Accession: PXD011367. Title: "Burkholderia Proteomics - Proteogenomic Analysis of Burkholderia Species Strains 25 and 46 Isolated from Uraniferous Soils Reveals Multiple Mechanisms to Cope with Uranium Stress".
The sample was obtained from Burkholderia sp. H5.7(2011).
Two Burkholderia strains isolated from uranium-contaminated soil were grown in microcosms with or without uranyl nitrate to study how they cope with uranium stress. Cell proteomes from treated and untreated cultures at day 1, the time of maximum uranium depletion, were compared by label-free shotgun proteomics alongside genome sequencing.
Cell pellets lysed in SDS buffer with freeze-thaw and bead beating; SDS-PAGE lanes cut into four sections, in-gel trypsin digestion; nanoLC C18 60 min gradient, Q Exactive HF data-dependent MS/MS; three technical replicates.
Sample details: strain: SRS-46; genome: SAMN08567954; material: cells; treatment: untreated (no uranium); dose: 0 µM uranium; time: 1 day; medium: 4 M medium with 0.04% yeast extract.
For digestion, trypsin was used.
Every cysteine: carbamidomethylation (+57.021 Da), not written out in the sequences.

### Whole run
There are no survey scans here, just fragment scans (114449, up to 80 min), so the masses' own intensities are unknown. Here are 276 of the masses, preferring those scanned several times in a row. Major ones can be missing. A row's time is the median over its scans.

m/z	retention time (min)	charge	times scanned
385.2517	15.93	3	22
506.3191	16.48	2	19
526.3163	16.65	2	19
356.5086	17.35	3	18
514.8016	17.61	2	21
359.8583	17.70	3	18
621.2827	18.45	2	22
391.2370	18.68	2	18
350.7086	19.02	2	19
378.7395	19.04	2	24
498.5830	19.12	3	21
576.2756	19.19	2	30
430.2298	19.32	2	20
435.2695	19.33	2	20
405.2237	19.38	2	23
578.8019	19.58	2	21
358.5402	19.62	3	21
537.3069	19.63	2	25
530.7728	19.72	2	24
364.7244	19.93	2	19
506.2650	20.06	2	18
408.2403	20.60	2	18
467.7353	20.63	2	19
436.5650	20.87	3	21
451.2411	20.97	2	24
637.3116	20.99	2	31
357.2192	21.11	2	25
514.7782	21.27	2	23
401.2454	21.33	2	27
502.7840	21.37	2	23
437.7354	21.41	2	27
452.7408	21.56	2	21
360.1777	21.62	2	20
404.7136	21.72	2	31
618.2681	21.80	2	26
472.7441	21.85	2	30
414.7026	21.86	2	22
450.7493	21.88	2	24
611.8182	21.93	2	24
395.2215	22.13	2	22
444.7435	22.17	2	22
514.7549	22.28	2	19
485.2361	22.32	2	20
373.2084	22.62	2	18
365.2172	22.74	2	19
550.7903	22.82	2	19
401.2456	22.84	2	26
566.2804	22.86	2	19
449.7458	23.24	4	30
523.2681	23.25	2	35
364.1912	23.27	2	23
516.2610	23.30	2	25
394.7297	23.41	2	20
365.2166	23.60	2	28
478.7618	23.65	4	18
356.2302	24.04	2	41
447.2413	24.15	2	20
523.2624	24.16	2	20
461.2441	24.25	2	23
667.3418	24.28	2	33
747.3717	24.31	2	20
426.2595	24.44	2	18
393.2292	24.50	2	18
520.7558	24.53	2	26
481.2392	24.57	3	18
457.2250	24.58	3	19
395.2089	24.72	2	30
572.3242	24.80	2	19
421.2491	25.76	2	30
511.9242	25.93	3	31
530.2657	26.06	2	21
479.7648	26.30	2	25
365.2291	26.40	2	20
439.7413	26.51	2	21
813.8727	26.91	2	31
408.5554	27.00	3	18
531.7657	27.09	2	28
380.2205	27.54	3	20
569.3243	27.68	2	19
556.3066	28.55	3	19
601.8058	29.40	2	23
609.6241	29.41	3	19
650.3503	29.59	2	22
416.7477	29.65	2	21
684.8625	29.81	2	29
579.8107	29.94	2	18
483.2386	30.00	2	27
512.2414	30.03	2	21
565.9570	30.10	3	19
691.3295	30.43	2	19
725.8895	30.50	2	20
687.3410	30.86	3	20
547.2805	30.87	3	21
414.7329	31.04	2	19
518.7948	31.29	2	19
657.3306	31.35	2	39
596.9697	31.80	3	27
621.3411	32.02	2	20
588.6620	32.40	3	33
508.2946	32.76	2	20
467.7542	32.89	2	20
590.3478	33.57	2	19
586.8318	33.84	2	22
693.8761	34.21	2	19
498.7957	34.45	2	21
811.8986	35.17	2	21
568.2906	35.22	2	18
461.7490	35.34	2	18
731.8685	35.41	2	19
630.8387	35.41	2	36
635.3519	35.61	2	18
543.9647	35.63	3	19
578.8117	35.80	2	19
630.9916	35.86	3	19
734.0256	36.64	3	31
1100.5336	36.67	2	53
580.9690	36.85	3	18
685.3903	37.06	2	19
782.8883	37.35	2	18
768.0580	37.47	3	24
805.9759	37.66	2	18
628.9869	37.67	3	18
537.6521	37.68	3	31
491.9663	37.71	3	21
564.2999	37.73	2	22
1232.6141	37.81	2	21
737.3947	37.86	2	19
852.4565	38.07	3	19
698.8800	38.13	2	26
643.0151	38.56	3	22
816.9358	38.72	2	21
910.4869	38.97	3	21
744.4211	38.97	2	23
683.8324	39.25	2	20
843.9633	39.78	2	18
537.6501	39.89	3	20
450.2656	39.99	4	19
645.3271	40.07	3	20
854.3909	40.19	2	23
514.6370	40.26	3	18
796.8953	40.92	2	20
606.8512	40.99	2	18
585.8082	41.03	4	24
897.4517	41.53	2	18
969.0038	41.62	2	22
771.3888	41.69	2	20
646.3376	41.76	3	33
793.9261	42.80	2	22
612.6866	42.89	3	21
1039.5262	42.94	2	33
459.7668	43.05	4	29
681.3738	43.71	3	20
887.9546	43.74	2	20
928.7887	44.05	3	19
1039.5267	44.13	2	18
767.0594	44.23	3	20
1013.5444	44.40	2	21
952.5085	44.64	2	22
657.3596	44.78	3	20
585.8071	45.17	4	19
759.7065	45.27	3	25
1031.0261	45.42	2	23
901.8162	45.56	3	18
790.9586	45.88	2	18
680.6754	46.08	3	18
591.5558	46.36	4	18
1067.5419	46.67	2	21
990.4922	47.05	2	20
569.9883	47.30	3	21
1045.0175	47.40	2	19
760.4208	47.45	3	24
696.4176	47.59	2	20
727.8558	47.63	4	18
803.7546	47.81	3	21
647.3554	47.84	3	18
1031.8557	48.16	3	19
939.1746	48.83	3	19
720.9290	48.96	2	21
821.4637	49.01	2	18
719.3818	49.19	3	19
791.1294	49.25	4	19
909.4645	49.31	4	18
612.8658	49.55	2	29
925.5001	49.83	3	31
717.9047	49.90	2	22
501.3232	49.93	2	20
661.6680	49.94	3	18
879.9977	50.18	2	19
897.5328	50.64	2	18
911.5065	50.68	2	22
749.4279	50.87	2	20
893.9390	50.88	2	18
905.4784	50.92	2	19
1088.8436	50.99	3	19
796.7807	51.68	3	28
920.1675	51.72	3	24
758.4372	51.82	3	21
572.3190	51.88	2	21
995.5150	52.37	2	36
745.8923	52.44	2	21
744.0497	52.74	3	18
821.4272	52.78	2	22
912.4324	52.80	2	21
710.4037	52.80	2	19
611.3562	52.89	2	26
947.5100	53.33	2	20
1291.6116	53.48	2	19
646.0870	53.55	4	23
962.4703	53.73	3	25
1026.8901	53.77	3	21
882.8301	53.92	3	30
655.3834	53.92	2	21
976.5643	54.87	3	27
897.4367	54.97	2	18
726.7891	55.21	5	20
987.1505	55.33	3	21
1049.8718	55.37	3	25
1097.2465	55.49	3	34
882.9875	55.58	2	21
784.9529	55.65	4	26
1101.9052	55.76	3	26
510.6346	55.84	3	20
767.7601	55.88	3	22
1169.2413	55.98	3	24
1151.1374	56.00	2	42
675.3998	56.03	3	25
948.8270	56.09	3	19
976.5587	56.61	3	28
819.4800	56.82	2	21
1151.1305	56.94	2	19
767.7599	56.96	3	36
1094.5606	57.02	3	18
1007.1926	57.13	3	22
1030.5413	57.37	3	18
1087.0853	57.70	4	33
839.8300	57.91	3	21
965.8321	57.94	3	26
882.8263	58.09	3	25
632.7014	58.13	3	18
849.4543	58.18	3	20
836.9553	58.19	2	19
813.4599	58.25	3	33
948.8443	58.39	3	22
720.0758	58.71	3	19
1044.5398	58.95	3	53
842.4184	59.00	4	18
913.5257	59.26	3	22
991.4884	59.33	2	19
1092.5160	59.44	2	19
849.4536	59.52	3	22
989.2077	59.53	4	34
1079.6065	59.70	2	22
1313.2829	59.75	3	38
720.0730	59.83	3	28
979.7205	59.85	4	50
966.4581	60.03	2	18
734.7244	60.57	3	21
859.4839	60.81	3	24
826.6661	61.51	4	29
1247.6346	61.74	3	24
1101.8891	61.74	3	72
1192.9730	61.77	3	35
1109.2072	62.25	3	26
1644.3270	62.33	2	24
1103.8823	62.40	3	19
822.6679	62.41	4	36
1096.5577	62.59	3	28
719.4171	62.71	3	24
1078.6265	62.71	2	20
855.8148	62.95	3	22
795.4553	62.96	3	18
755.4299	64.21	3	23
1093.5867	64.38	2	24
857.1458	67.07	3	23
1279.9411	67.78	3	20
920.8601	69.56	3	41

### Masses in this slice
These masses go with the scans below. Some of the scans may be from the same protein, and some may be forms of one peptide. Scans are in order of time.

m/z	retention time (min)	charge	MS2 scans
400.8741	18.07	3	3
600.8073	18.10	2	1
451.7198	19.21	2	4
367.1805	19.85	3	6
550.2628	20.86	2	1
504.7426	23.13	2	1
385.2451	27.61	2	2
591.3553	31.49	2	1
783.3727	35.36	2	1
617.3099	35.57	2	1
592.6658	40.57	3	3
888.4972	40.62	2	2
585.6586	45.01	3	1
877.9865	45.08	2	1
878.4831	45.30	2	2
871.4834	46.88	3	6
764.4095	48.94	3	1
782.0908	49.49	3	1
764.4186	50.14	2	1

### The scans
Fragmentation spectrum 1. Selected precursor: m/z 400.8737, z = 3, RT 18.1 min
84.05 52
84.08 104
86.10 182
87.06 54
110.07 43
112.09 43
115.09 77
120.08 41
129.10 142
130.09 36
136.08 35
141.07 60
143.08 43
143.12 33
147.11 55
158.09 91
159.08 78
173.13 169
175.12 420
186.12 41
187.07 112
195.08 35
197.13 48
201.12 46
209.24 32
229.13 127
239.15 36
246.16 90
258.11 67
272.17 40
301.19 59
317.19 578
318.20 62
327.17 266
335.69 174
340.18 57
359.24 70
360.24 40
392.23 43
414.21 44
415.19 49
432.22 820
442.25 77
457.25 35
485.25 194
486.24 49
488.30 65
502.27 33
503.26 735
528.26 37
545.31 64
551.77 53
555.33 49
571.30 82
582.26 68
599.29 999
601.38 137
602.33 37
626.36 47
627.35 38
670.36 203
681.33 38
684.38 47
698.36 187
Proposed sequence: AARGENVADAAR - 0.99
Source protein: Lytic transglycosylase (CO711_07575, A0AAP4RNX8, Burkholderia cepacia)
Identified fragments:
m/z 84.05: immonium E-H2O
m/z 87.06: immonium N
m/z 112.09: immonium R-NH3
m/z 115.09: a_2
m/z 143.08: b_2
m/z 158.09: y_1-NH3
m/z 159.08: int(GE-CO)
m/z 175.12: y_1
m/z 187.07: int(GE)
m/z 229.13: y_2-NH3
m/z 246.16: y_2
m/z 258.11: int(ADA)
m/z 317.19: y_3
m/z 414.21: y_4-H2O
m/z 432.22: y_4
m/z 457.25: a_5
m/z 485.25: b_5
m/z 503.26: y_5
m/z 571.30: a_6
m/z 582.26: b_6-NH3
m/z 599.29: b_6
m/z 602.33: y_6
m/z 670.36: a_7
m/z 681.33: b_7-NH3
m/z 698.36: b_7

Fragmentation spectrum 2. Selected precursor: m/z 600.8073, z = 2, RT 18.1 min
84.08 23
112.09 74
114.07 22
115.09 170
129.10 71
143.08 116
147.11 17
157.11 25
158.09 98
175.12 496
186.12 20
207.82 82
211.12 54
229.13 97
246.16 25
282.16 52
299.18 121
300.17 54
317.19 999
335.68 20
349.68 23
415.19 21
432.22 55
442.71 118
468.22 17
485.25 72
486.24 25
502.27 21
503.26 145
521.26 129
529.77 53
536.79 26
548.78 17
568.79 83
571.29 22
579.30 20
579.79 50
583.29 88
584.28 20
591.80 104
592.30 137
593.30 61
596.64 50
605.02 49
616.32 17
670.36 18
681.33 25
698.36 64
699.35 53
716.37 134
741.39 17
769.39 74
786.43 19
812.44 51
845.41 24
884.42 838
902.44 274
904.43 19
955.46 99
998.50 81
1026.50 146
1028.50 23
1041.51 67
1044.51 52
The same neutral mass as scan 1, in a different charge state and at about the same time. Shared peaks include that scan's b_2, b_5, b_7, y_1, y_2, y_3, y_4 and y_5.
Proposed sequence: AARGENVADAAR - 0.99
Source protein: Lytic transglycosylase (CO711_07575, A0AAP4RNX8, Burkholderia cepacia)
Identified fragments:
m/z 112.09: immonium R-NH3
m/z 115.09: a_2
m/z 143.08: b_2
m/z 157.11: y_1-H2O
m/z 158.09: y_1-NH3
m/z 175.12: y_1
m/z 229.13: y_2-NH3
m/z 246.16: y_2
m/z 282.16: b_3-NH3
m/z 299.18: b_3
m/z 300.17: y_3-NH3
m/z 317.19: y_3
m/z 349.68: b_7++
m/z 415.19: y_4-NH3
m/z 432.22: y_4
m/z 442.71: b_9++
m/z 468.22: b_5-NH3
m/z 485.25: b_5
m/z 503.26: y_5
m/z 521.26: y_10-NH3++
m/z 529.77: y_10++
m/z 591.80: prec-H2O++
m/z 592.30: prec-NH3++
m/z 681.33: b_7-NH3
m/z 698.36: b_7
m/z 699.35: y_7-NH3
m/z 716.37: y_7
m/z 769.39: b_8
m/z 845.41: y_8
m/z 884.42: b_9
m/z 902.44: y_9
m/z 955.46: b_10
m/z 998.50: a_11
m/z 1026.50: b_11
m/z 1041.51: y_10-NH3

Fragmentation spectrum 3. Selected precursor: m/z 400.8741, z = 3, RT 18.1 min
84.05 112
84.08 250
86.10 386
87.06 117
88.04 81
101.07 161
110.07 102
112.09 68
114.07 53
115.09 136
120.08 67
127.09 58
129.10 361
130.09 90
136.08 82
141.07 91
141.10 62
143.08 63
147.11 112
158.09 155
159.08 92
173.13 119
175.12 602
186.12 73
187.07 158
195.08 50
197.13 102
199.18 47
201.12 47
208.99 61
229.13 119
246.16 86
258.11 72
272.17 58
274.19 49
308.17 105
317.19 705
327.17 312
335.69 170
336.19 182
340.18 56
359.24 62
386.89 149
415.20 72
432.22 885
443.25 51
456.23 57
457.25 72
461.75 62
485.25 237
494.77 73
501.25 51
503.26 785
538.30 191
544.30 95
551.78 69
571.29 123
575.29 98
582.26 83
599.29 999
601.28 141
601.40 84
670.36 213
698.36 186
The same neutral mass as scan 2, in a different charge state and at about the same time. The peaks in common include that scan's b_2, b_5, b_7, y_1, y_2, y_3, y_4 and y_5.
Proposed sequence: AARGENVADAAR - 0.99
Source protein: Lytic transglycosylase (CO711_07575, A0AAP4RNX8, Burkholderia cepacia)
Identified fragments:
m/z 84.05: immonium E-H2O
m/z 87.06: immonium N
m/z 88.04: immonium D
m/z 112.09: immonium R-NH3
m/z 115.09: a_2
m/z 143.08: b_2
m/z 158.09: y_1-NH3
m/z 159.08: int(GE-CO)
m/z 175.12: y_1
m/z 187.07: int(GE)
m/z 229.13: y_2-NH3
m/z 246.16: y_2
m/z 258.11: int(ADA)
m/z 317.19: y_3
m/z 432.22: y_4
m/z 457.25: a_5
m/z 485.25: b_5
m/z 503.26: y_5
m/z 571.29: a_6
m/z 582.26: b_6-NH3
m/z 599.29: b_6
m/z 670.36: a_7
m/z 698.36: b_7

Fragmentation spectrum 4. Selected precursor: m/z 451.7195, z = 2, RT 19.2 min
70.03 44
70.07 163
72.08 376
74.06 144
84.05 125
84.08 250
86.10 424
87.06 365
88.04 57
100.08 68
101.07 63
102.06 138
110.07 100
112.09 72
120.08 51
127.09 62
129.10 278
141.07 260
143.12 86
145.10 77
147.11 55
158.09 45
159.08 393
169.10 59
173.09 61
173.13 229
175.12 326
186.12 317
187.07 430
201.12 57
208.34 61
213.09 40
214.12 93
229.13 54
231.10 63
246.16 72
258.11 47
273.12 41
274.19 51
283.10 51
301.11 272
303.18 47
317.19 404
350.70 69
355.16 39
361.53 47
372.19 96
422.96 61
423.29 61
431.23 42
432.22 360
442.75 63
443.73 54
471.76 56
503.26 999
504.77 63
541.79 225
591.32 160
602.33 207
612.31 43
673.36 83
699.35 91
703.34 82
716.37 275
Compared with scan 1, the neutral mass is about 298.17 Da lighter. Recurring here: that scan's y_1, y_2, y_3, y_4, y_5 and y_6. Shifted by that mass: scan 1's b_5 to 187.07 (b_2 here), b_6 to 301.11 (b_3 here).
Proposed sequence: GENVADAAR - 0.99
Source protein: Lytic transglycosylase (CO711_07575, A0AAP4RNX8, Burkholderia cepacia)
Identified fragments:
m/z 72.08: immonium V
m/z 84.05: immonium E-H2O
m/z 87.06: immonium N
m/z 88.04: immonium D
m/z 102.06: immonium E
m/z 112.09: immonium R-NH3
m/z 158.09: y_1-NH3
m/z 159.08: a_2
m/z 175.12: y_1
m/z 186.12: int(NV-CO)
m/z 187.07: b_2
m/z 214.12: int(NV)
m/z 229.13: y_2-NH3
m/z 246.16: y_2
m/z 258.11: int(ADA)
m/z 273.12: a_3
m/z 283.10: b_3-H2O
m/z 301.11: b_3
m/z 317.19: y_3
m/z 432.22: y_4
m/z 503.26: y_5
m/z 602.33: y_6
m/z 699.35: y_7-NH3
m/z 716.37: y_7

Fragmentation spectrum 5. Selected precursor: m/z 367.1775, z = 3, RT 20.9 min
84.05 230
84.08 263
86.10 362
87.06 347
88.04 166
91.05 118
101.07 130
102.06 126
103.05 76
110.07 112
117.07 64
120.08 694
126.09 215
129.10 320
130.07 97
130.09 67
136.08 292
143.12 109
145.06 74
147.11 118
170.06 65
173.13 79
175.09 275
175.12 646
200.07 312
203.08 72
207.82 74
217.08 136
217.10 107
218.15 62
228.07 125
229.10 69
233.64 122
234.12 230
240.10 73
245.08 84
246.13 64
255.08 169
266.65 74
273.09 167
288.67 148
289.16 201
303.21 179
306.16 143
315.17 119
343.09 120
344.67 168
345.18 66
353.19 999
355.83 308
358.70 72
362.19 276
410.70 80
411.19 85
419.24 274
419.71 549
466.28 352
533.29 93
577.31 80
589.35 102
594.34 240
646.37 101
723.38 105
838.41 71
Proposed sequence: NFDEQYKR - 0.99
Source protein: a variant or close relative of Lytic transglycosylase (CO711_07575, A0AAP4RNX8, Burkholderia cepacia)
Identified fragments:
m/z 84.05: immonium E-H2O
m/z 84.08: immonium K-NH3
m/z 87.06: a_1
m/z 88.04: immonium D
m/z 101.07: immonium Q
m/z 102.06: immonium E
m/z 120.08: immonium F
m/z 136.08: immonium Y
m/z 175.12: y_1
m/z 217.08: int(DE-CO)
m/z 233.64: y_3++
m/z 234.12: a_2
m/z 245.08: int(DE)
m/z 289.16: y_4-NH3++
m/z 303.21: y_2
m/z 353.19: y_5-H2O++
m/z 362.19: y_5++
m/z 410.70: y_6-H2O++
m/z 411.19: y_6-NH3++
m/z 419.71: y_6++
m/z 466.28: y_3
m/z 577.31: y_4-NH3
m/z 594.34: y_4
m/z 723.38: y_5
m/z 838.41: y_6

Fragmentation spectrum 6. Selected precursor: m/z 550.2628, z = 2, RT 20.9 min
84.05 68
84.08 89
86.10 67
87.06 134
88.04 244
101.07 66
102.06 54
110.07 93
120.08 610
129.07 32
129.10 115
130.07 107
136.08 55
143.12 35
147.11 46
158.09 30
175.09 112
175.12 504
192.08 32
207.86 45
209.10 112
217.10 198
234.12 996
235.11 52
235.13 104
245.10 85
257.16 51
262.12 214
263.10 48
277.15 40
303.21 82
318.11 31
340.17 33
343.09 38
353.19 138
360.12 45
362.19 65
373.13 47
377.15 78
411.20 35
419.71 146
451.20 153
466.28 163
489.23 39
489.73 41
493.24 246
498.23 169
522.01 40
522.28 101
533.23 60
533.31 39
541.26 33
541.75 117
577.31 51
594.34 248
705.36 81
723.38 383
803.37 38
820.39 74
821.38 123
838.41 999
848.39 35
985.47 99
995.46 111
Same neutral mass as scan 5, at another charge and at about the same time. Recurring here: scan 5's y_1, y_2, y_3, y_4, y_5, y_5++, y_6 and y_6++.
Proposed sequence: NFDEQYKR - 0.99
Source protein: a variant or close relative of Lytic transglycosylase (CO711_07575, A0AAP4RNX8, Burkholderia cepacia)
Identified fragments:
m/z 84.05: immonium E-H2O
m/z 84.08: immonium K-NH3
m/z 87.06: a_1
m/z 88.04: immonium D
m/z 101.07: immonium Q
m/z 102.06: immonium E
m/z 120.08: immonium F
m/z 136.08: immonium Y
m/z 158.09: y_1-NH3
m/z 175.12: y_1
m/z 234.12: a_2
m/z 235.11: int(FD-CO)
m/z 262.12: b_2
m/z 263.10: int(FD)
m/z 303.21: y_2
m/z 353.19: y_5-H2O++
m/z 360.12: b_3-NH3
m/z 362.19: y_5++
m/z 373.13: int(DEQ)
m/z 377.15: b_3
m/z 419.71: y_6++
m/z 466.28: y_3
m/z 493.24: y_7++
m/z 541.26: prec-H2O++
m/z 541.75: prec-NH3++
m/z 577.31: y_4-NH3
m/z 594.34: y_4
m/z 705.36: y_5-H2O
m/z 723.38: y_5
m/z 820.39: y_6-H2O
m/z 821.38: y_6-NH3
m/z 838.41: y_6
m/z 985.47: y_7

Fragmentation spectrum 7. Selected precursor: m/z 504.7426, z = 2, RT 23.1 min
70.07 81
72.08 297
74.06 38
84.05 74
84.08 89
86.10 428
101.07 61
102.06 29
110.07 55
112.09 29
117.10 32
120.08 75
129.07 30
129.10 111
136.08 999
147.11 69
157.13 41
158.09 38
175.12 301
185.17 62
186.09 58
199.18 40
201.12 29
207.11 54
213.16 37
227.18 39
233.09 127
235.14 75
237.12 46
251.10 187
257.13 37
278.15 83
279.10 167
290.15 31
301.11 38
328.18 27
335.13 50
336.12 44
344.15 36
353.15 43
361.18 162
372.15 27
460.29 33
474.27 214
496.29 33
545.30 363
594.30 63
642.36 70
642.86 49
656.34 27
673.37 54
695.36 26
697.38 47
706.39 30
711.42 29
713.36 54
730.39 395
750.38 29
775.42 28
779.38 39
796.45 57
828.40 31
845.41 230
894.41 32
Proposed sequence: YDGQAIADR - 0.99
Source protein: Lytic transglycosylase (CO711_07575, A0AAP4RNX8, Burkholderia cepacia)
Identified fragments:
m/z 84.05: immonium Q-NH3
m/z 86.10: immonium L/I
m/z 101.07: immonium Q
m/z 112.09: immonium R-NH3
m/z 136.08: immonium Y
m/z 158.09: y_1-NH3
m/z 175.12: y_1
m/z 186.09: int(GQ)
m/z 251.10: a_2
m/z 257.13: int(GQA)
m/z 279.10: b_2
m/z 290.15: y_2
m/z 301.11: int(DGQ)
m/z 328.18: y_6-H2O++
m/z 336.12: b_3
m/z 344.15: y_3-NH3
m/z 361.18: y_3
m/z 372.15: int(DGQA)
m/z 474.27: y_4
m/z 545.30: y_5
m/z 656.34: y_6-NH3
m/z 673.37: y_6
m/z 713.36: y_7-NH3
m/z 730.39: y_7
m/z 845.41: y_8

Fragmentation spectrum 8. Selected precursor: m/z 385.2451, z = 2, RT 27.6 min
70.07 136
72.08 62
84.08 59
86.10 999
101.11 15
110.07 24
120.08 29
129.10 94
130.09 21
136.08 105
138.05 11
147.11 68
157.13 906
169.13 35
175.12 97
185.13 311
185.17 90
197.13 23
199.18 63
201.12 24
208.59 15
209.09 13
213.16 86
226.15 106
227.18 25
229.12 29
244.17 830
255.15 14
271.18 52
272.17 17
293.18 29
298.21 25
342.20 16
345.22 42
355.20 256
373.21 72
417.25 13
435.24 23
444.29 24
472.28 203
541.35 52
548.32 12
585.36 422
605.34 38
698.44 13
Proposed sequence: ALLVEPK - 0.99
Source protein: Lytic transglycosylase (CO711_07575, A0AAP4RNX8, Burkholderia cepacia)
Identified fragments:
m/z 70.07: immonium P
m/z 72.08: immonium V
m/z 84.08: immonium K-NH3
m/z 86.10: immonium L/I
m/z 101.11: immonium K
m/z 129.10: y_1-H2O
m/z 130.09: y_1-NH3
m/z 147.11: y_1
m/z 157.13: a_2
m/z 185.13: b_2
m/z 185.17: int(LV-CO)
m/z 199.18: int(LL-CO)
m/z 201.12: int(VE-CO)
m/z 213.16: int(LV)
m/z 226.15: y_2-H2O
m/z 227.18: int(LL)
m/z 229.12: int(VE)
m/z 244.17: y_2
m/z 293.18: y_5++
m/z 298.21: b_3
m/z 342.20: int(LVE)
m/z 355.20: y_3-H2O
m/z 373.21: y_3
m/z 472.28: y_4
m/z 585.36: y_5
m/z 698.44: y_6

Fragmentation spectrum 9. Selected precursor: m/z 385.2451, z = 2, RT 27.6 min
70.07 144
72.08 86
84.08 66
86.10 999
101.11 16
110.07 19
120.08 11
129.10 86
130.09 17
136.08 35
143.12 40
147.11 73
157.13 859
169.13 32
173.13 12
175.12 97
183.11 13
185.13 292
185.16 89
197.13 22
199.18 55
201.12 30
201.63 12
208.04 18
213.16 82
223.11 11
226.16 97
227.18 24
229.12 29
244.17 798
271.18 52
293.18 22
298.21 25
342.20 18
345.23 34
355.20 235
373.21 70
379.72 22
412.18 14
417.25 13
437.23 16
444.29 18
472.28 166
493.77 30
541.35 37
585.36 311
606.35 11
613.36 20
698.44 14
Same precursor as scan 8 and at about the same time. Shared peaks include that scan's b_3, y_1, y_2, y_3, y_4, y_5, y_5++ and y_6.
Proposed sequence: ALLVEPK - 0.99
Source protein: Lytic transglycosylase (CO711_07575, A0AAP4RNX8, Burkholderia cepacia)
Identified fragments:
m/z 70.07: immonium P
m/z 72.08: immonium V
m/z 84.08: immonium K-NH3
m/z 86.10: immonium L/I
m/z 101.11: immonium K
m/z 129.10: y_1-H2O
m/z 130.09: y_1-NH3
m/z 147.11: y_1
m/z 157.13: a_2
m/z 185.13: b_2
m/z 185.16: int(LV-CO)
m/z 199.18: int(LL-CO)
m/z 201.12: int(VE-CO)
m/z 213.16: int(LV)
m/z 226.16: y_2-H2O
m/z 227.18: int(LL)
m/z 229.12: int(VE)
m/z 244.17: y_2
m/z 293.18: y_5++
m/z 298.21: b_3
m/z 342.20: int(LVE)
m/z 355.20: y_3-H2O
m/z 373.21: y_3
m/z 472.28: y_4
m/z 585.36: y_5
m/z 698.44: y_6

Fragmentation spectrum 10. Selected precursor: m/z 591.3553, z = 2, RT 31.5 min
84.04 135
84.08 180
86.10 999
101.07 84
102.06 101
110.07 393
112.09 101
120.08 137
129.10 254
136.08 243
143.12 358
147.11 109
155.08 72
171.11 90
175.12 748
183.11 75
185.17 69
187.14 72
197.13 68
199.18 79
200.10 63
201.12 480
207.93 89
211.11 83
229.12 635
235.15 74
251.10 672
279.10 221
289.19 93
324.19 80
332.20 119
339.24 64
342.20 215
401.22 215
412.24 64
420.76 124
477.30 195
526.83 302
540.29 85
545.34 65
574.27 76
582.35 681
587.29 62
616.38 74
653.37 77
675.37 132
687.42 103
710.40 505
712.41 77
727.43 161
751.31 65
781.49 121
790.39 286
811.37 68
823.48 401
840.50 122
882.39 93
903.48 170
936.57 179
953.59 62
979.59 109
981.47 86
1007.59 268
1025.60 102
Proposed sequence: EVILGLRPER - 0.99
Source protein: Sugar ABC transporter ATP-binding protein (WK53_21240, A0AAW3NL35, Burkholderia ubonensis)
Identified fragments:
m/z 84.04: immonium E-H2O
m/z 86.10: immonium L/I
m/z 102.06: a_1
m/z 112.09: immonium R-NH3
m/z 143.12: int(LG-CO)
m/z 171.11: int(LG)
m/z 175.12: y_1
m/z 201.12: a_2
m/z 211.11: b_2-H2O
m/z 229.12: b_2
m/z 324.19: b_3-H2O
m/z 342.20: b_3
m/z 401.22: y_3
m/z 412.24: y_7-NH3++
m/z 420.76: y_7++
m/z 477.30: y_8++
m/z 526.83: y_9++
m/z 540.29: y_4-NH3
m/z 582.35: prec-H2O++
m/z 653.37: y_5-NH3
m/z 710.40: y_6-NH3
m/z 727.43: y_6
m/z 781.49: b_7
m/z 823.48: y_7-NH3
m/z 840.50: y_7
m/z 936.57: y_8-NH3
m/z 953.59: y_8
m/z 979.59: a_9
m/z 1007.59: b_9

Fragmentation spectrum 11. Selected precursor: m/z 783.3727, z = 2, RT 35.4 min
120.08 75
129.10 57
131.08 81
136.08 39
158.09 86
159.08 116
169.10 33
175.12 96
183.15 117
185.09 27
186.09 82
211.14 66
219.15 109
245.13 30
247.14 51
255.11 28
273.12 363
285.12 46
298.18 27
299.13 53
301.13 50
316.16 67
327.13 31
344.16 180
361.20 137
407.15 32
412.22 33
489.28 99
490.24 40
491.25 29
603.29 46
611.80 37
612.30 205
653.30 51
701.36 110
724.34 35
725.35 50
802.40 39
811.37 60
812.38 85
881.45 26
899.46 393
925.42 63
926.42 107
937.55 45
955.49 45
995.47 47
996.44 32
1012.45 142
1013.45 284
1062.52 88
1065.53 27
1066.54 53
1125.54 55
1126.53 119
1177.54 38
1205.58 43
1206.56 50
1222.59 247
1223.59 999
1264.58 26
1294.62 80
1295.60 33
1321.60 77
Proposed sequence: unknown

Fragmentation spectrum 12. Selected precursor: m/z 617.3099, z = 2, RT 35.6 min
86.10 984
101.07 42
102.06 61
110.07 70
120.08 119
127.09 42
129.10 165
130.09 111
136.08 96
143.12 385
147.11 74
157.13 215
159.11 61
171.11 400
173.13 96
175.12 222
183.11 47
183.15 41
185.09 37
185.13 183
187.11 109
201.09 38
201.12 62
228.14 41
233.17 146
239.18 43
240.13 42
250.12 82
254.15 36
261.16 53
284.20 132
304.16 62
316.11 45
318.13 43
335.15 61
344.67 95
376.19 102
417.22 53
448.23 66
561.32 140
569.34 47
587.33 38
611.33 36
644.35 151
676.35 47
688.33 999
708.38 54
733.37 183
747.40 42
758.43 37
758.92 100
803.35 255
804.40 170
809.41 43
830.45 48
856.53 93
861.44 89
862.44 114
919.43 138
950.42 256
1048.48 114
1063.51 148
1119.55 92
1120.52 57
Proposed sequence: AVLFDPASEER - 0.99
Source protein: Sugar ABC transporter ATP-binding protein (WK53_21240, A0AAW3NL35, Burkholderia ubonensis)
Identified fragments:
m/z 86.10: immonium L/I
m/z 102.06: immonium E
m/z 120.08: immonium F
m/z 143.12: a_2
m/z 171.11: b_2
m/z 175.12: y_1
m/z 233.17: int(LF-CO)
m/z 261.16: int(LF)
m/z 284.20: b_3
m/z 304.16: y_2
m/z 344.67: y_6++
m/z 376.19: int(LFD)
m/z 688.33: y_6
m/z 803.35: y_7
m/z 950.42: y_8
m/z 1063.51: y_9

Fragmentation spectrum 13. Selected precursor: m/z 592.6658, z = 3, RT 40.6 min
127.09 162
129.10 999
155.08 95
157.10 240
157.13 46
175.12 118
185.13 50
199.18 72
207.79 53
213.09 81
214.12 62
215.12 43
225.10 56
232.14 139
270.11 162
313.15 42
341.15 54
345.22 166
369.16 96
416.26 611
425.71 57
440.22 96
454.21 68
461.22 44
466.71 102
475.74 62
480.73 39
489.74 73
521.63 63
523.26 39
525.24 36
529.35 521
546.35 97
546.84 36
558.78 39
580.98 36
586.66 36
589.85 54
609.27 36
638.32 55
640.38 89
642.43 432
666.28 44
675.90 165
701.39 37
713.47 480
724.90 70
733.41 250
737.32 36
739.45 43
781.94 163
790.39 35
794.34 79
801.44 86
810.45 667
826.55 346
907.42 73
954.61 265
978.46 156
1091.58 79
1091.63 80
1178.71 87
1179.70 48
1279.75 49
Proposed sequence: GVGPDATSHQLALIALGR - 0.99
Source protein: Lytic transglycosylase (CO711_07575, A0AAP4RNX8, Burkholderia cepacia)
Identified fragments:
m/z 127.09: int(GP-CO)
m/z 129.10: a_2
m/z 155.08: int(GP)
m/z 157.10: b_2
m/z 157.13: int(LA-CO)
m/z 175.12: y_1
m/z 185.13: int(LA)
m/z 213.09: int(PD)
m/z 214.12: b_3
m/z 215.12: y_2-NH3
m/z 225.10: int(SH)
m/z 232.14: y_2
m/z 270.11: int(GPD)
m/z 341.15: int(GPDA)
m/z 345.22: y_3
m/z 416.26: y_4
m/z 466.71: b_10-H2O++
m/z 521.63: y_15+++
m/z 523.26: b_11-H2O++
m/z 529.35: y_5
m/z 558.78: b_12-H2O++
m/z 586.66: prec-H2O+++
m/z 589.85: y_11++
m/z 609.27: int(PDATSH)
m/z 640.38: y_12++
m/z 642.43: y_6
m/z 675.90: y_13++
m/z 713.47: y_7
m/z 724.90: y_14-NH3++
m/z 733.41: y_14++
m/z 781.94: y_15++
m/z 801.44: b_17++
m/z 810.45: y_16++
m/z 826.55: y_8
m/z 954.61: y_9
m/z 1178.71: y_11
m/z 1279.75: y_12

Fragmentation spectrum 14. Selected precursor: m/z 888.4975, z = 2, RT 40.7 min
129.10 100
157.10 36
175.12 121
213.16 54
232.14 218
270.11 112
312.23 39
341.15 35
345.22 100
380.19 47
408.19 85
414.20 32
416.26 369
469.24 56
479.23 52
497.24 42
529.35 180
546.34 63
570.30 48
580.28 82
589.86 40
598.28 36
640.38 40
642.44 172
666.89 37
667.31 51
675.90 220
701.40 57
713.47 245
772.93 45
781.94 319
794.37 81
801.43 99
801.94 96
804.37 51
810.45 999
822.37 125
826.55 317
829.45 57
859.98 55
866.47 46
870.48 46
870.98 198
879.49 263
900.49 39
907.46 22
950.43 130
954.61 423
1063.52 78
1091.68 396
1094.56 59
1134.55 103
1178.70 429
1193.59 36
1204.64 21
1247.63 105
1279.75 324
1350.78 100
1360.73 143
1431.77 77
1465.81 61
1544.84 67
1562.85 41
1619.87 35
Same neutral mass as scan 13, at another charge and at about the same time. Recurring here: scan 13's y_9, y_11, y_11++, y_12, y_12++, y_13++, y_15++ and y_16++.
Proposed sequence: GVGPDATSHQLALIALGR - 0.99
Source protein: Lytic transglycosylase (CO711_07575, A0AAP4RNX8, Burkholderia cepacia)
Identified fragments:
m/z 129.10: a_2
m/z 157.10: b_2
m/z 175.12: y_1
m/z 232.14: y_2
m/z 270.11: int(GPD)
m/z 341.15: int(GPDA)
m/z 345.22: y_3
m/z 408.19: b_5-H2O
m/z 416.26: y_4
m/z 469.24: a_6
m/z 479.23: b_6-H2O
m/z 497.24: b_6
m/z 529.35: y_5
m/z 546.34: y_10++
m/z 580.28: b_7-H2O
m/z 589.86: y_11++
m/z 598.28: b_7
m/z 640.38: y_12++
m/z 642.44: y_6
m/z 666.89: y_13-H2O++
m/z 667.31: b_8-H2O
m/z 675.90: y_13++
m/z 713.47: y_7
m/z 772.93: b_16++
m/z 781.94: y_15++
m/z 801.43: b_17++
m/z 801.94: y_16-NH3++
m/z 804.37: b_9-H2O
m/z 810.45: y_16++
m/z 822.37: b_9
m/z 826.55: y_8
m/z 859.98: y_17++
m/z 879.49: prec-H2O++
m/z 950.43: b_10
m/z 954.61: y_9
m/z 1063.52: b_11
m/z 1091.68: y_10
m/z 1134.55: b_12
m/z 1178.70: y_11
m/z 1247.63: b_13
m/z 1279.75: y_12
m/z 1350.78: y_13
m/z 1360.73: b_14
m/z 1431.77: b_15
m/z 1465.81: y_14
m/z 1544.84: b_16
m/z 1562.85: y_15
m/z 1619.87: y_16

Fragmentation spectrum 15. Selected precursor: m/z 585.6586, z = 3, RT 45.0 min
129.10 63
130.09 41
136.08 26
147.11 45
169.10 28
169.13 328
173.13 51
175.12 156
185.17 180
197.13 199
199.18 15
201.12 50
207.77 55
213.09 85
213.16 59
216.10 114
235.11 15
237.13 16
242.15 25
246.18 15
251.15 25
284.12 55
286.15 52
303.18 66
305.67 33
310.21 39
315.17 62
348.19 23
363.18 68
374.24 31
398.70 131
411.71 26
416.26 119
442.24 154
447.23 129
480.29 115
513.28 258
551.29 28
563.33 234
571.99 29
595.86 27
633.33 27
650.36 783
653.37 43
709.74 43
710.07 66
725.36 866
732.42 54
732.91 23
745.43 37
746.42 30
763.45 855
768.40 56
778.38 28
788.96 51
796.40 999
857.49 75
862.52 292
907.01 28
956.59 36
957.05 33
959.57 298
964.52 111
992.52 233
Proposed sequence: ARVDAPDAPVLSFLQR - 0.99
Source protein: a variant or close relative of Lytic transglycosylase (CO711_07575, A0AAP4RNX8, Burkholderia cepacia)
Identified fragments:
m/z 169.10: int(AP)
m/z 169.13: int(PV-CO)
m/z 173.13: int(LS-CO)
m/z 175.12: y_1
m/z 185.17: int(VL-CO)
m/z 197.13: int(PV)
m/z 201.12: int(LS)
m/z 213.09: int(PD)
m/z 213.16: int(VL)
m/z 235.11: int(SF)
m/z 242.15: int(LQ)
m/z 284.12: int(DAP)
m/z 286.15: y_2-NH3
m/z 303.18: y_2
m/z 305.67: b_6++
m/z 310.21: int(PVL)
m/z 348.19: int(LSF)
m/z 363.18: b_7++
m/z 398.70: b_8++
m/z 416.26: y_3
m/z 442.24: b_4
m/z 447.23: b_9++
m/z 480.29: y_8++
m/z 513.28: b_5
m/z 563.33: y_4
m/z 633.33: y_5-NH3
m/z 650.36: y_5
m/z 725.36: b_7
m/z 745.43: y_6-H2O
m/z 746.42: y_6-NH3
m/z 763.45: y_6
m/z 768.40: a_8
m/z 778.38: b_8-H2O
m/z 796.40: b_8
m/z 862.52: y_7
m/z 959.57: y_8
m/z 964.52: a_10
m/z 992.52: b_10

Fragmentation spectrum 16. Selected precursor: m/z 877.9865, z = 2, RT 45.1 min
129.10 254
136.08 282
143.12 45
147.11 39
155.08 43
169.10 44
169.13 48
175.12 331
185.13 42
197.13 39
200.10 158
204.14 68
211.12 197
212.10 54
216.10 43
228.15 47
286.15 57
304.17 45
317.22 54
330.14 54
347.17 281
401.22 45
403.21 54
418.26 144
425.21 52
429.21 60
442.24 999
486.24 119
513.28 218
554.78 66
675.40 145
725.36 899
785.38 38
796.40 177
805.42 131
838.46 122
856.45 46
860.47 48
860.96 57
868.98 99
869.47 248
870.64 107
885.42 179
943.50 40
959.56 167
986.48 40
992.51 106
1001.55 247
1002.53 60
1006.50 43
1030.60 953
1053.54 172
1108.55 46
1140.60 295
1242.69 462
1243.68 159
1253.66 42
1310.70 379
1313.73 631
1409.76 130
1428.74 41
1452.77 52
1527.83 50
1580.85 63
Same neutral mass as scan 15, in a different charge state and at about the same time. The peaks in common include scan 15's b_4, b_5, b_7, b_8, b_10, y_1 and y_8.
Proposed sequence: ARVDAPDAPVLSFLQR - 0.99
Source protein: a variant or close relative of Lytic transglycosylase (CO711_07575, A0AAP4RNX8, Burkholderia cepacia)
Identified fragments:
m/z 169.10: int(AP)
m/z 169.13: int(PV-CO)
m/z 175.12: y_1
m/z 197.13: int(PV)
m/z 211.12: b_2-NH3
m/z 228.15: b_2
m/z 286.15: y_2-NH3
m/z 425.21: b_4-NH3
m/z 442.24: b_4
m/z 513.28: b_5
m/z 725.36: b_7
m/z 796.40: b_8
m/z 868.98: prec-H2O++
m/z 869.47: prec-NH3++
m/z 959.56: y_8
m/z 992.51: b_10
m/z 1030.60: y_9
m/z 1242.69: y_11
m/z 1313.73: y_12
m/z 1428.74: y_13
m/z 1452.77: b_14
m/z 1527.83: y_14
m/z 1580.85: b_15
Apparently also in the isolation window: QAFVGLSSQYGTVTLGK, charge 2, m/z 878.47; its peaks: y_1 147.11, b_2 200.10, y_2 204.14, y_3 317.22, b_3 347.17, y_4 418.26, y_7 675.40, y_13 1310.70, y_14 1409.76

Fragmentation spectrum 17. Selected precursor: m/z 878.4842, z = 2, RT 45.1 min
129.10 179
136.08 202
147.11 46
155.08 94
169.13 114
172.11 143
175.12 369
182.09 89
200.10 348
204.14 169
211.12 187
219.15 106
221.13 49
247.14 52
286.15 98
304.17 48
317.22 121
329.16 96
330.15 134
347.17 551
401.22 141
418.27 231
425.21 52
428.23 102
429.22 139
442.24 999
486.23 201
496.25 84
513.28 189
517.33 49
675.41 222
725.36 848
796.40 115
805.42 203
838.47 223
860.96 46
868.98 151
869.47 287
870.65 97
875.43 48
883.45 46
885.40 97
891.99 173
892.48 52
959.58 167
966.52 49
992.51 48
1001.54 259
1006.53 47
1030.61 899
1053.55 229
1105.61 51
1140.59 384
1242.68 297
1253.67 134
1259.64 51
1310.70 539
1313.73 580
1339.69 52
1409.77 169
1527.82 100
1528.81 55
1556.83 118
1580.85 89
Proposed sequence: ARVDAPDAPVLSFLQR isolated at M+1 - 0.99
Source protein: a variant or close relative of Lytic transglycosylase (CO711_07575, A0AAP4RNX8, Burkholderia cepacia)
Identified fragments:
m/z 175.12: y_1
m/z 211.12: b_2-NH3
m/z 286.15: y_2-NH3
m/z 425.21: b_4-NH3
m/z 442.24: b_4
m/z 496.25: b_5-NH3
m/z 513.28: b_5
m/z 725.36: b_7
m/z 796.40: b_8
m/z 868.98: prec-H2O++
m/z 869.47: prec-NH3++
m/z 959.58: y_8
m/z 992.51: b_10
m/z 1030.61: y_9
m/z 1105.61: b_11
m/z 1242.68: y_11
m/z 1313.73: y_12
m/z 1527.82: y_14
m/z 1580.85: b_15

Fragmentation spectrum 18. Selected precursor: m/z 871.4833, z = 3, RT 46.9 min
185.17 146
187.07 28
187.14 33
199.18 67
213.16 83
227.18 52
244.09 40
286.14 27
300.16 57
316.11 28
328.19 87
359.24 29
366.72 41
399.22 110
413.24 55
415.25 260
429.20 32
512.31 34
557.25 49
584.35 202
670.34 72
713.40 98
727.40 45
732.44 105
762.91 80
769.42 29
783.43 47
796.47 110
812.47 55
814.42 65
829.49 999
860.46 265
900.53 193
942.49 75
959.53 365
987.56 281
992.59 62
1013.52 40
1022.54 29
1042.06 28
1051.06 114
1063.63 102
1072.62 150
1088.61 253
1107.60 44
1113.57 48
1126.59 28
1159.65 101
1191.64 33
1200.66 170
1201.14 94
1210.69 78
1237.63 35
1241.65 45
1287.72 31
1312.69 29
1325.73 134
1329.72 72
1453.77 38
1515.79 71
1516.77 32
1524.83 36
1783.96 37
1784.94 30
Proposed sequence: none found

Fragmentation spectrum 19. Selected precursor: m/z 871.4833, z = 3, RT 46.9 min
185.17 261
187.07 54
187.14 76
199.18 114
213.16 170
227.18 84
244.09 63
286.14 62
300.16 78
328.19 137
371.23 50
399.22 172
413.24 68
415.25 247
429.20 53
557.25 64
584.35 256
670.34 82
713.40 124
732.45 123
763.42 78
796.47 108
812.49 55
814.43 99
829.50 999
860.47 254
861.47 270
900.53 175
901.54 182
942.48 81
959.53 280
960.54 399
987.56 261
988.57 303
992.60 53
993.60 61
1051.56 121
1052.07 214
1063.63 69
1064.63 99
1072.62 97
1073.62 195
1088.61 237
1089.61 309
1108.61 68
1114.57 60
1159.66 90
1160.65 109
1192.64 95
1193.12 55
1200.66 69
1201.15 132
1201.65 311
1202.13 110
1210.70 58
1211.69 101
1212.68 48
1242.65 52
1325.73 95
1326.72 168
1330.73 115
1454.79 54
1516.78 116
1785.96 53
Proposed sequence: unknown

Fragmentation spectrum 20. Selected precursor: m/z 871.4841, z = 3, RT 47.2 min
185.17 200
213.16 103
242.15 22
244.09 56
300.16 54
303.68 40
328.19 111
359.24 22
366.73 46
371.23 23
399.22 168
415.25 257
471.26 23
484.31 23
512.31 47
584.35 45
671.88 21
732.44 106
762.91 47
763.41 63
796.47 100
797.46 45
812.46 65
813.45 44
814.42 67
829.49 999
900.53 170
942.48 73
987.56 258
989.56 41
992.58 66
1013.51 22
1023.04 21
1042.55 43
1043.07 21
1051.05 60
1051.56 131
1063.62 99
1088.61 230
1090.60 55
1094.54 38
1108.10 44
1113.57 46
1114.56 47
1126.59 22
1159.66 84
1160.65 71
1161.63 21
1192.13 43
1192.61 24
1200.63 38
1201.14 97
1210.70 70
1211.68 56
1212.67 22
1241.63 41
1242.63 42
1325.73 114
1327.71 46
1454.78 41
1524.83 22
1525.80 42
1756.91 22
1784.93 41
Proposed sequence: no confident match

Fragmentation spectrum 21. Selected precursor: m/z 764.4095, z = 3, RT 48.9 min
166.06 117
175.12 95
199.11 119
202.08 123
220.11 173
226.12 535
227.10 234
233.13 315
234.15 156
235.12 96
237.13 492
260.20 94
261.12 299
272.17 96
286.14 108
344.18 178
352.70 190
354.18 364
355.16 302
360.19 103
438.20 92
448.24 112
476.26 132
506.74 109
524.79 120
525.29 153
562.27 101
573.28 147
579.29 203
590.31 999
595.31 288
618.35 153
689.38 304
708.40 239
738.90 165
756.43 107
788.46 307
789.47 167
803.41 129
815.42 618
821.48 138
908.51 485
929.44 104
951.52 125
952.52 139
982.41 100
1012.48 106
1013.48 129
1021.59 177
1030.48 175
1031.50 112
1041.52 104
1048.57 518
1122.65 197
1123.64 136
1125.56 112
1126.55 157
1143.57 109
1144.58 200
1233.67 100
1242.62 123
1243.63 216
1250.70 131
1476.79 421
Proposed sequence: VHPAANPQPEQTLSLLFDVSK - 0.99
Source protein: Sugar ABC transporter ATP-binding protein (WK53_21240, A0AAW3NL35, Burkholderia ubonensis)
Identified fragments:
m/z 199.11: int(PE-CO)
m/z 226.12: int(PQ)
m/z 227.10: int(PE)
m/z 234.15: y_2
m/z 235.12: int(HP)
m/z 237.13: b_2
m/z 344.18: b_7++
m/z 354.18: int(PAAN)
m/z 355.16: int(QPE)
m/z 448.24: y_4
m/z 476.26: b_5
m/z 573.28: b_6-NH3
m/z 579.29: int(PAANPQ)
m/z 590.31: b_6
m/z 595.31: y_5
m/z 708.40: y_6
m/z 738.90: y_13++
m/z 815.42: b_8
m/z 821.48: y_7
m/z 908.51: y_8
m/z 1021.59: y_9
m/z 1041.52: b_10
m/z 1122.65: y_10
m/z 1233.67: y_11-NH3
m/z 1250.70: y_11
m/z 1476.79: y_13

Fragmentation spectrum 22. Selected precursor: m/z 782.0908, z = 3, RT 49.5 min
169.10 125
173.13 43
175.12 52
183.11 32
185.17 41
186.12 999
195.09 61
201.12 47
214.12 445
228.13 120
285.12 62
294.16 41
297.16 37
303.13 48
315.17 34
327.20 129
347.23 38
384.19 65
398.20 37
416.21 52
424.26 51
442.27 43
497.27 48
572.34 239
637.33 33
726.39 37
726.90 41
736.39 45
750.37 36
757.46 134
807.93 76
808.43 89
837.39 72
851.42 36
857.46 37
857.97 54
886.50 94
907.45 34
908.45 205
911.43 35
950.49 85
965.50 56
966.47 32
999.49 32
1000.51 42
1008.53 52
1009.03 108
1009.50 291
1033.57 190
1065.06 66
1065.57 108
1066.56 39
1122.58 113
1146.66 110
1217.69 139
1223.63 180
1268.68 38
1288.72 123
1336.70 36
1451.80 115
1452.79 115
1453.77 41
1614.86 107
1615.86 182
Proposed sequence: NVLSNTTYYAALFEGKPQSLK - 0.90
Source protein: a variant or close relative of Lytic transglycosylase (CO711_07575, A0AAP4RNX8, Burkholderia cepacia)
Identified fragments:
m/z 173.13: int(LS-CO)
m/z 183.11: int(LS-H2O)
m/z 186.12: a_2
m/z 201.12: int(LS)
m/z 214.12: b_2
m/z 285.12: int(SNT-H2O)
m/z 297.16: int(LSN-H2O)
m/z 303.13: int(SNT)
m/z 315.17: int(LSN)
m/z 327.20: b_3
m/z 347.23: y_3
m/z 416.21: int(LSNT)
m/z 572.34: y_5
m/z 726.39: y_13++
m/z 726.90: y_13++ M+1
m/z 757.46: y_7
m/z 807.93: y_14++
m/z 808.43: y_14++ M+1
m/z 886.50: y_8
m/z 999.49: b_18++
m/z 1000.51: y_18-H2O++
m/z 1009.50: y_18++
m/z 1033.57: y_9
m/z 1146.66: y_10
m/z 1217.69: y_11
m/z 1288.72: y_12
m/z 1451.80: y_13
m/z 1452.79: y_13 M+1
m/z 1614.86: y_14
m/z 1615.86: y_14 M+1

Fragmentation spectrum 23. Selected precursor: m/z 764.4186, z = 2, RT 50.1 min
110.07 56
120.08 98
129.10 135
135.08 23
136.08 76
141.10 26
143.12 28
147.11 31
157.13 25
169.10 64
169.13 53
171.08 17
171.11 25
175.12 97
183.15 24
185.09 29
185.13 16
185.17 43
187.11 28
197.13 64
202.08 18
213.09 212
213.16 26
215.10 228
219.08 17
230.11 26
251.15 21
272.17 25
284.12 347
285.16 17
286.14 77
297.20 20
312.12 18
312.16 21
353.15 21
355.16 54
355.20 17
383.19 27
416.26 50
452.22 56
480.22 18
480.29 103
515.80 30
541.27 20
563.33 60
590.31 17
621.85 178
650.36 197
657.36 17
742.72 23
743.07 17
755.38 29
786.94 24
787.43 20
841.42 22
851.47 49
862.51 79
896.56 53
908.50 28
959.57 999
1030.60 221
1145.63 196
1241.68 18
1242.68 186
Compared with scan 15, this peptide measures about 227.13 Da lighter. The peaks in common include that scan's y_1, y_3, y_4, y_5, y_7, y_8 and y_8++. Moved by the same mass: scan 15's b_4 to 215.10 (b_2 here), b_5 to 286.14 (b_3 here).
Proposed sequence: VDAPDAPVLSFLQR - 0.99
Source protein: a variant or close relative of Lytic transglycosylase (CO711_07575, A0AAP4RNX8, Burkholderia cepacia)
Identified fragments:
m/z 120.08: immonium F
m/z 141.10: int(AP-CO)
m/z 169.10: int(AP)
m/z 169.13: int(PV-CO)
m/z 175.12: y_1
m/z 185.09: int(PD-CO)
m/z 185.17: int(VL-CO)
m/z 187.11: a_2
m/z 197.13: int(PV)
m/z 213.09: int(PD)
m/z 213.16: int(VL)
m/z 215.10: b_2
m/z 284.12: int(DAP)
m/z 286.14: b_3
m/z 355.16: int(APDA)
m/z 383.19: b_4
m/z 416.26: y_3
m/z 480.22: b_5-H2O
m/z 480.29: y_8++
m/z 515.80: y_9++
m/z 563.33: y_4
m/z 621.85: y_11++
m/z 650.36: y_5
m/z 657.36: y_12++
m/z 862.51: y_7
m/z 959.57: y_8
m/z 1030.60: y_9
m/z 1145.63: y_10
m/z 1242.68: y_11

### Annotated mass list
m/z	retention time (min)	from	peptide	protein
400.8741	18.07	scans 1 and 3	AARGENVADAAR	Lytic transglycosylase (A0AAP4RNX8)
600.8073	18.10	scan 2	AARGENVADAAR	Lytic transglycosylase (A0AAP4RNX8)
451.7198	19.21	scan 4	GENVADAAR	Lytic transglycosylase (A0AAP4RNX8)
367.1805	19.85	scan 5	NFDEQYKR	a variant or close relative of Lytic transglycosylase (A0AAP4RNX8)
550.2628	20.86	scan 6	NFDEQYKR	a variant or close relative of Lytic transglycosylase (A0AAP4RNX8)
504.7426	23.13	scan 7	YDGQAIADR	Lytic transglycosylase (A0AAP4RNX8)
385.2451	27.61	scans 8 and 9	ALLVEPK	Lytic transglycosylase (A0AAP4RNX8)
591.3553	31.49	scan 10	EVILGLRPER	Sugar ABC transporter ATP-binding protein (A0AAW3NL35)
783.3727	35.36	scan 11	unlabelled	-
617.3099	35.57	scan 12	AVLFDPASEER	Sugar ABC transporter ATP-binding protein (A0AAW3NL35)
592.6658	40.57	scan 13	GVGPDATSHQLALIALGR	Lytic transglycosylase (A0AAP4RNX8)
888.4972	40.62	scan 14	GVGPDATSHQLALIALGR	Lytic transglycosylase (A0AAP4RNX8)
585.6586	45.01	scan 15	ARVDAPDAPVLSFLQR	a variant or close relative of Lytic transglycosylase (A0AAP4RNX8)
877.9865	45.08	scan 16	ARVDAPDAPVLSFLQR	a variant or close relative of Lytic transglycosylase (A0AAP4RNX8)
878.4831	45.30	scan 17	ARVDAPDAPVLSFLQR isolated at M+1	a variant or close relative of Lytic transglycosylase (A0AAP4RNX8)
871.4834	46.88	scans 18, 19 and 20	unlabelled	-
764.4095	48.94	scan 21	VHPAANPQPEQTLSLLFDVSK	Sugar ABC transporter ATP-binding protein (A0AAW3NL35)
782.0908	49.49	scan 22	NVLSNTTYYAALFEGKPQSLK	a variant or close relative of Lytic transglycosylase (A0AAP4RNX8)
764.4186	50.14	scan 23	VDAPDAPVLSFLQR	a variant or close relative of Lytic transglycosylase (A0AAP4RNX8)

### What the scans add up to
- Scans 1, 2, 3, 4, 5, 6, 7, 8, 9, 13, 14, 15, 16, 17, 22 and 23: 9 peptides of Lytic transglycosylase (CO711_07575, A0AAP4RNX8, Burkholderia cepacia) or of its close relatives.
- Scans 10, 12 and 21: 3 peptides of Sugar ABC transporter ATP-binding protein (WK53_21240, A0AAW3NL35, Burkholderia ubonensis). These scans cover residues 283-292 and 339-370 of its 372 residues.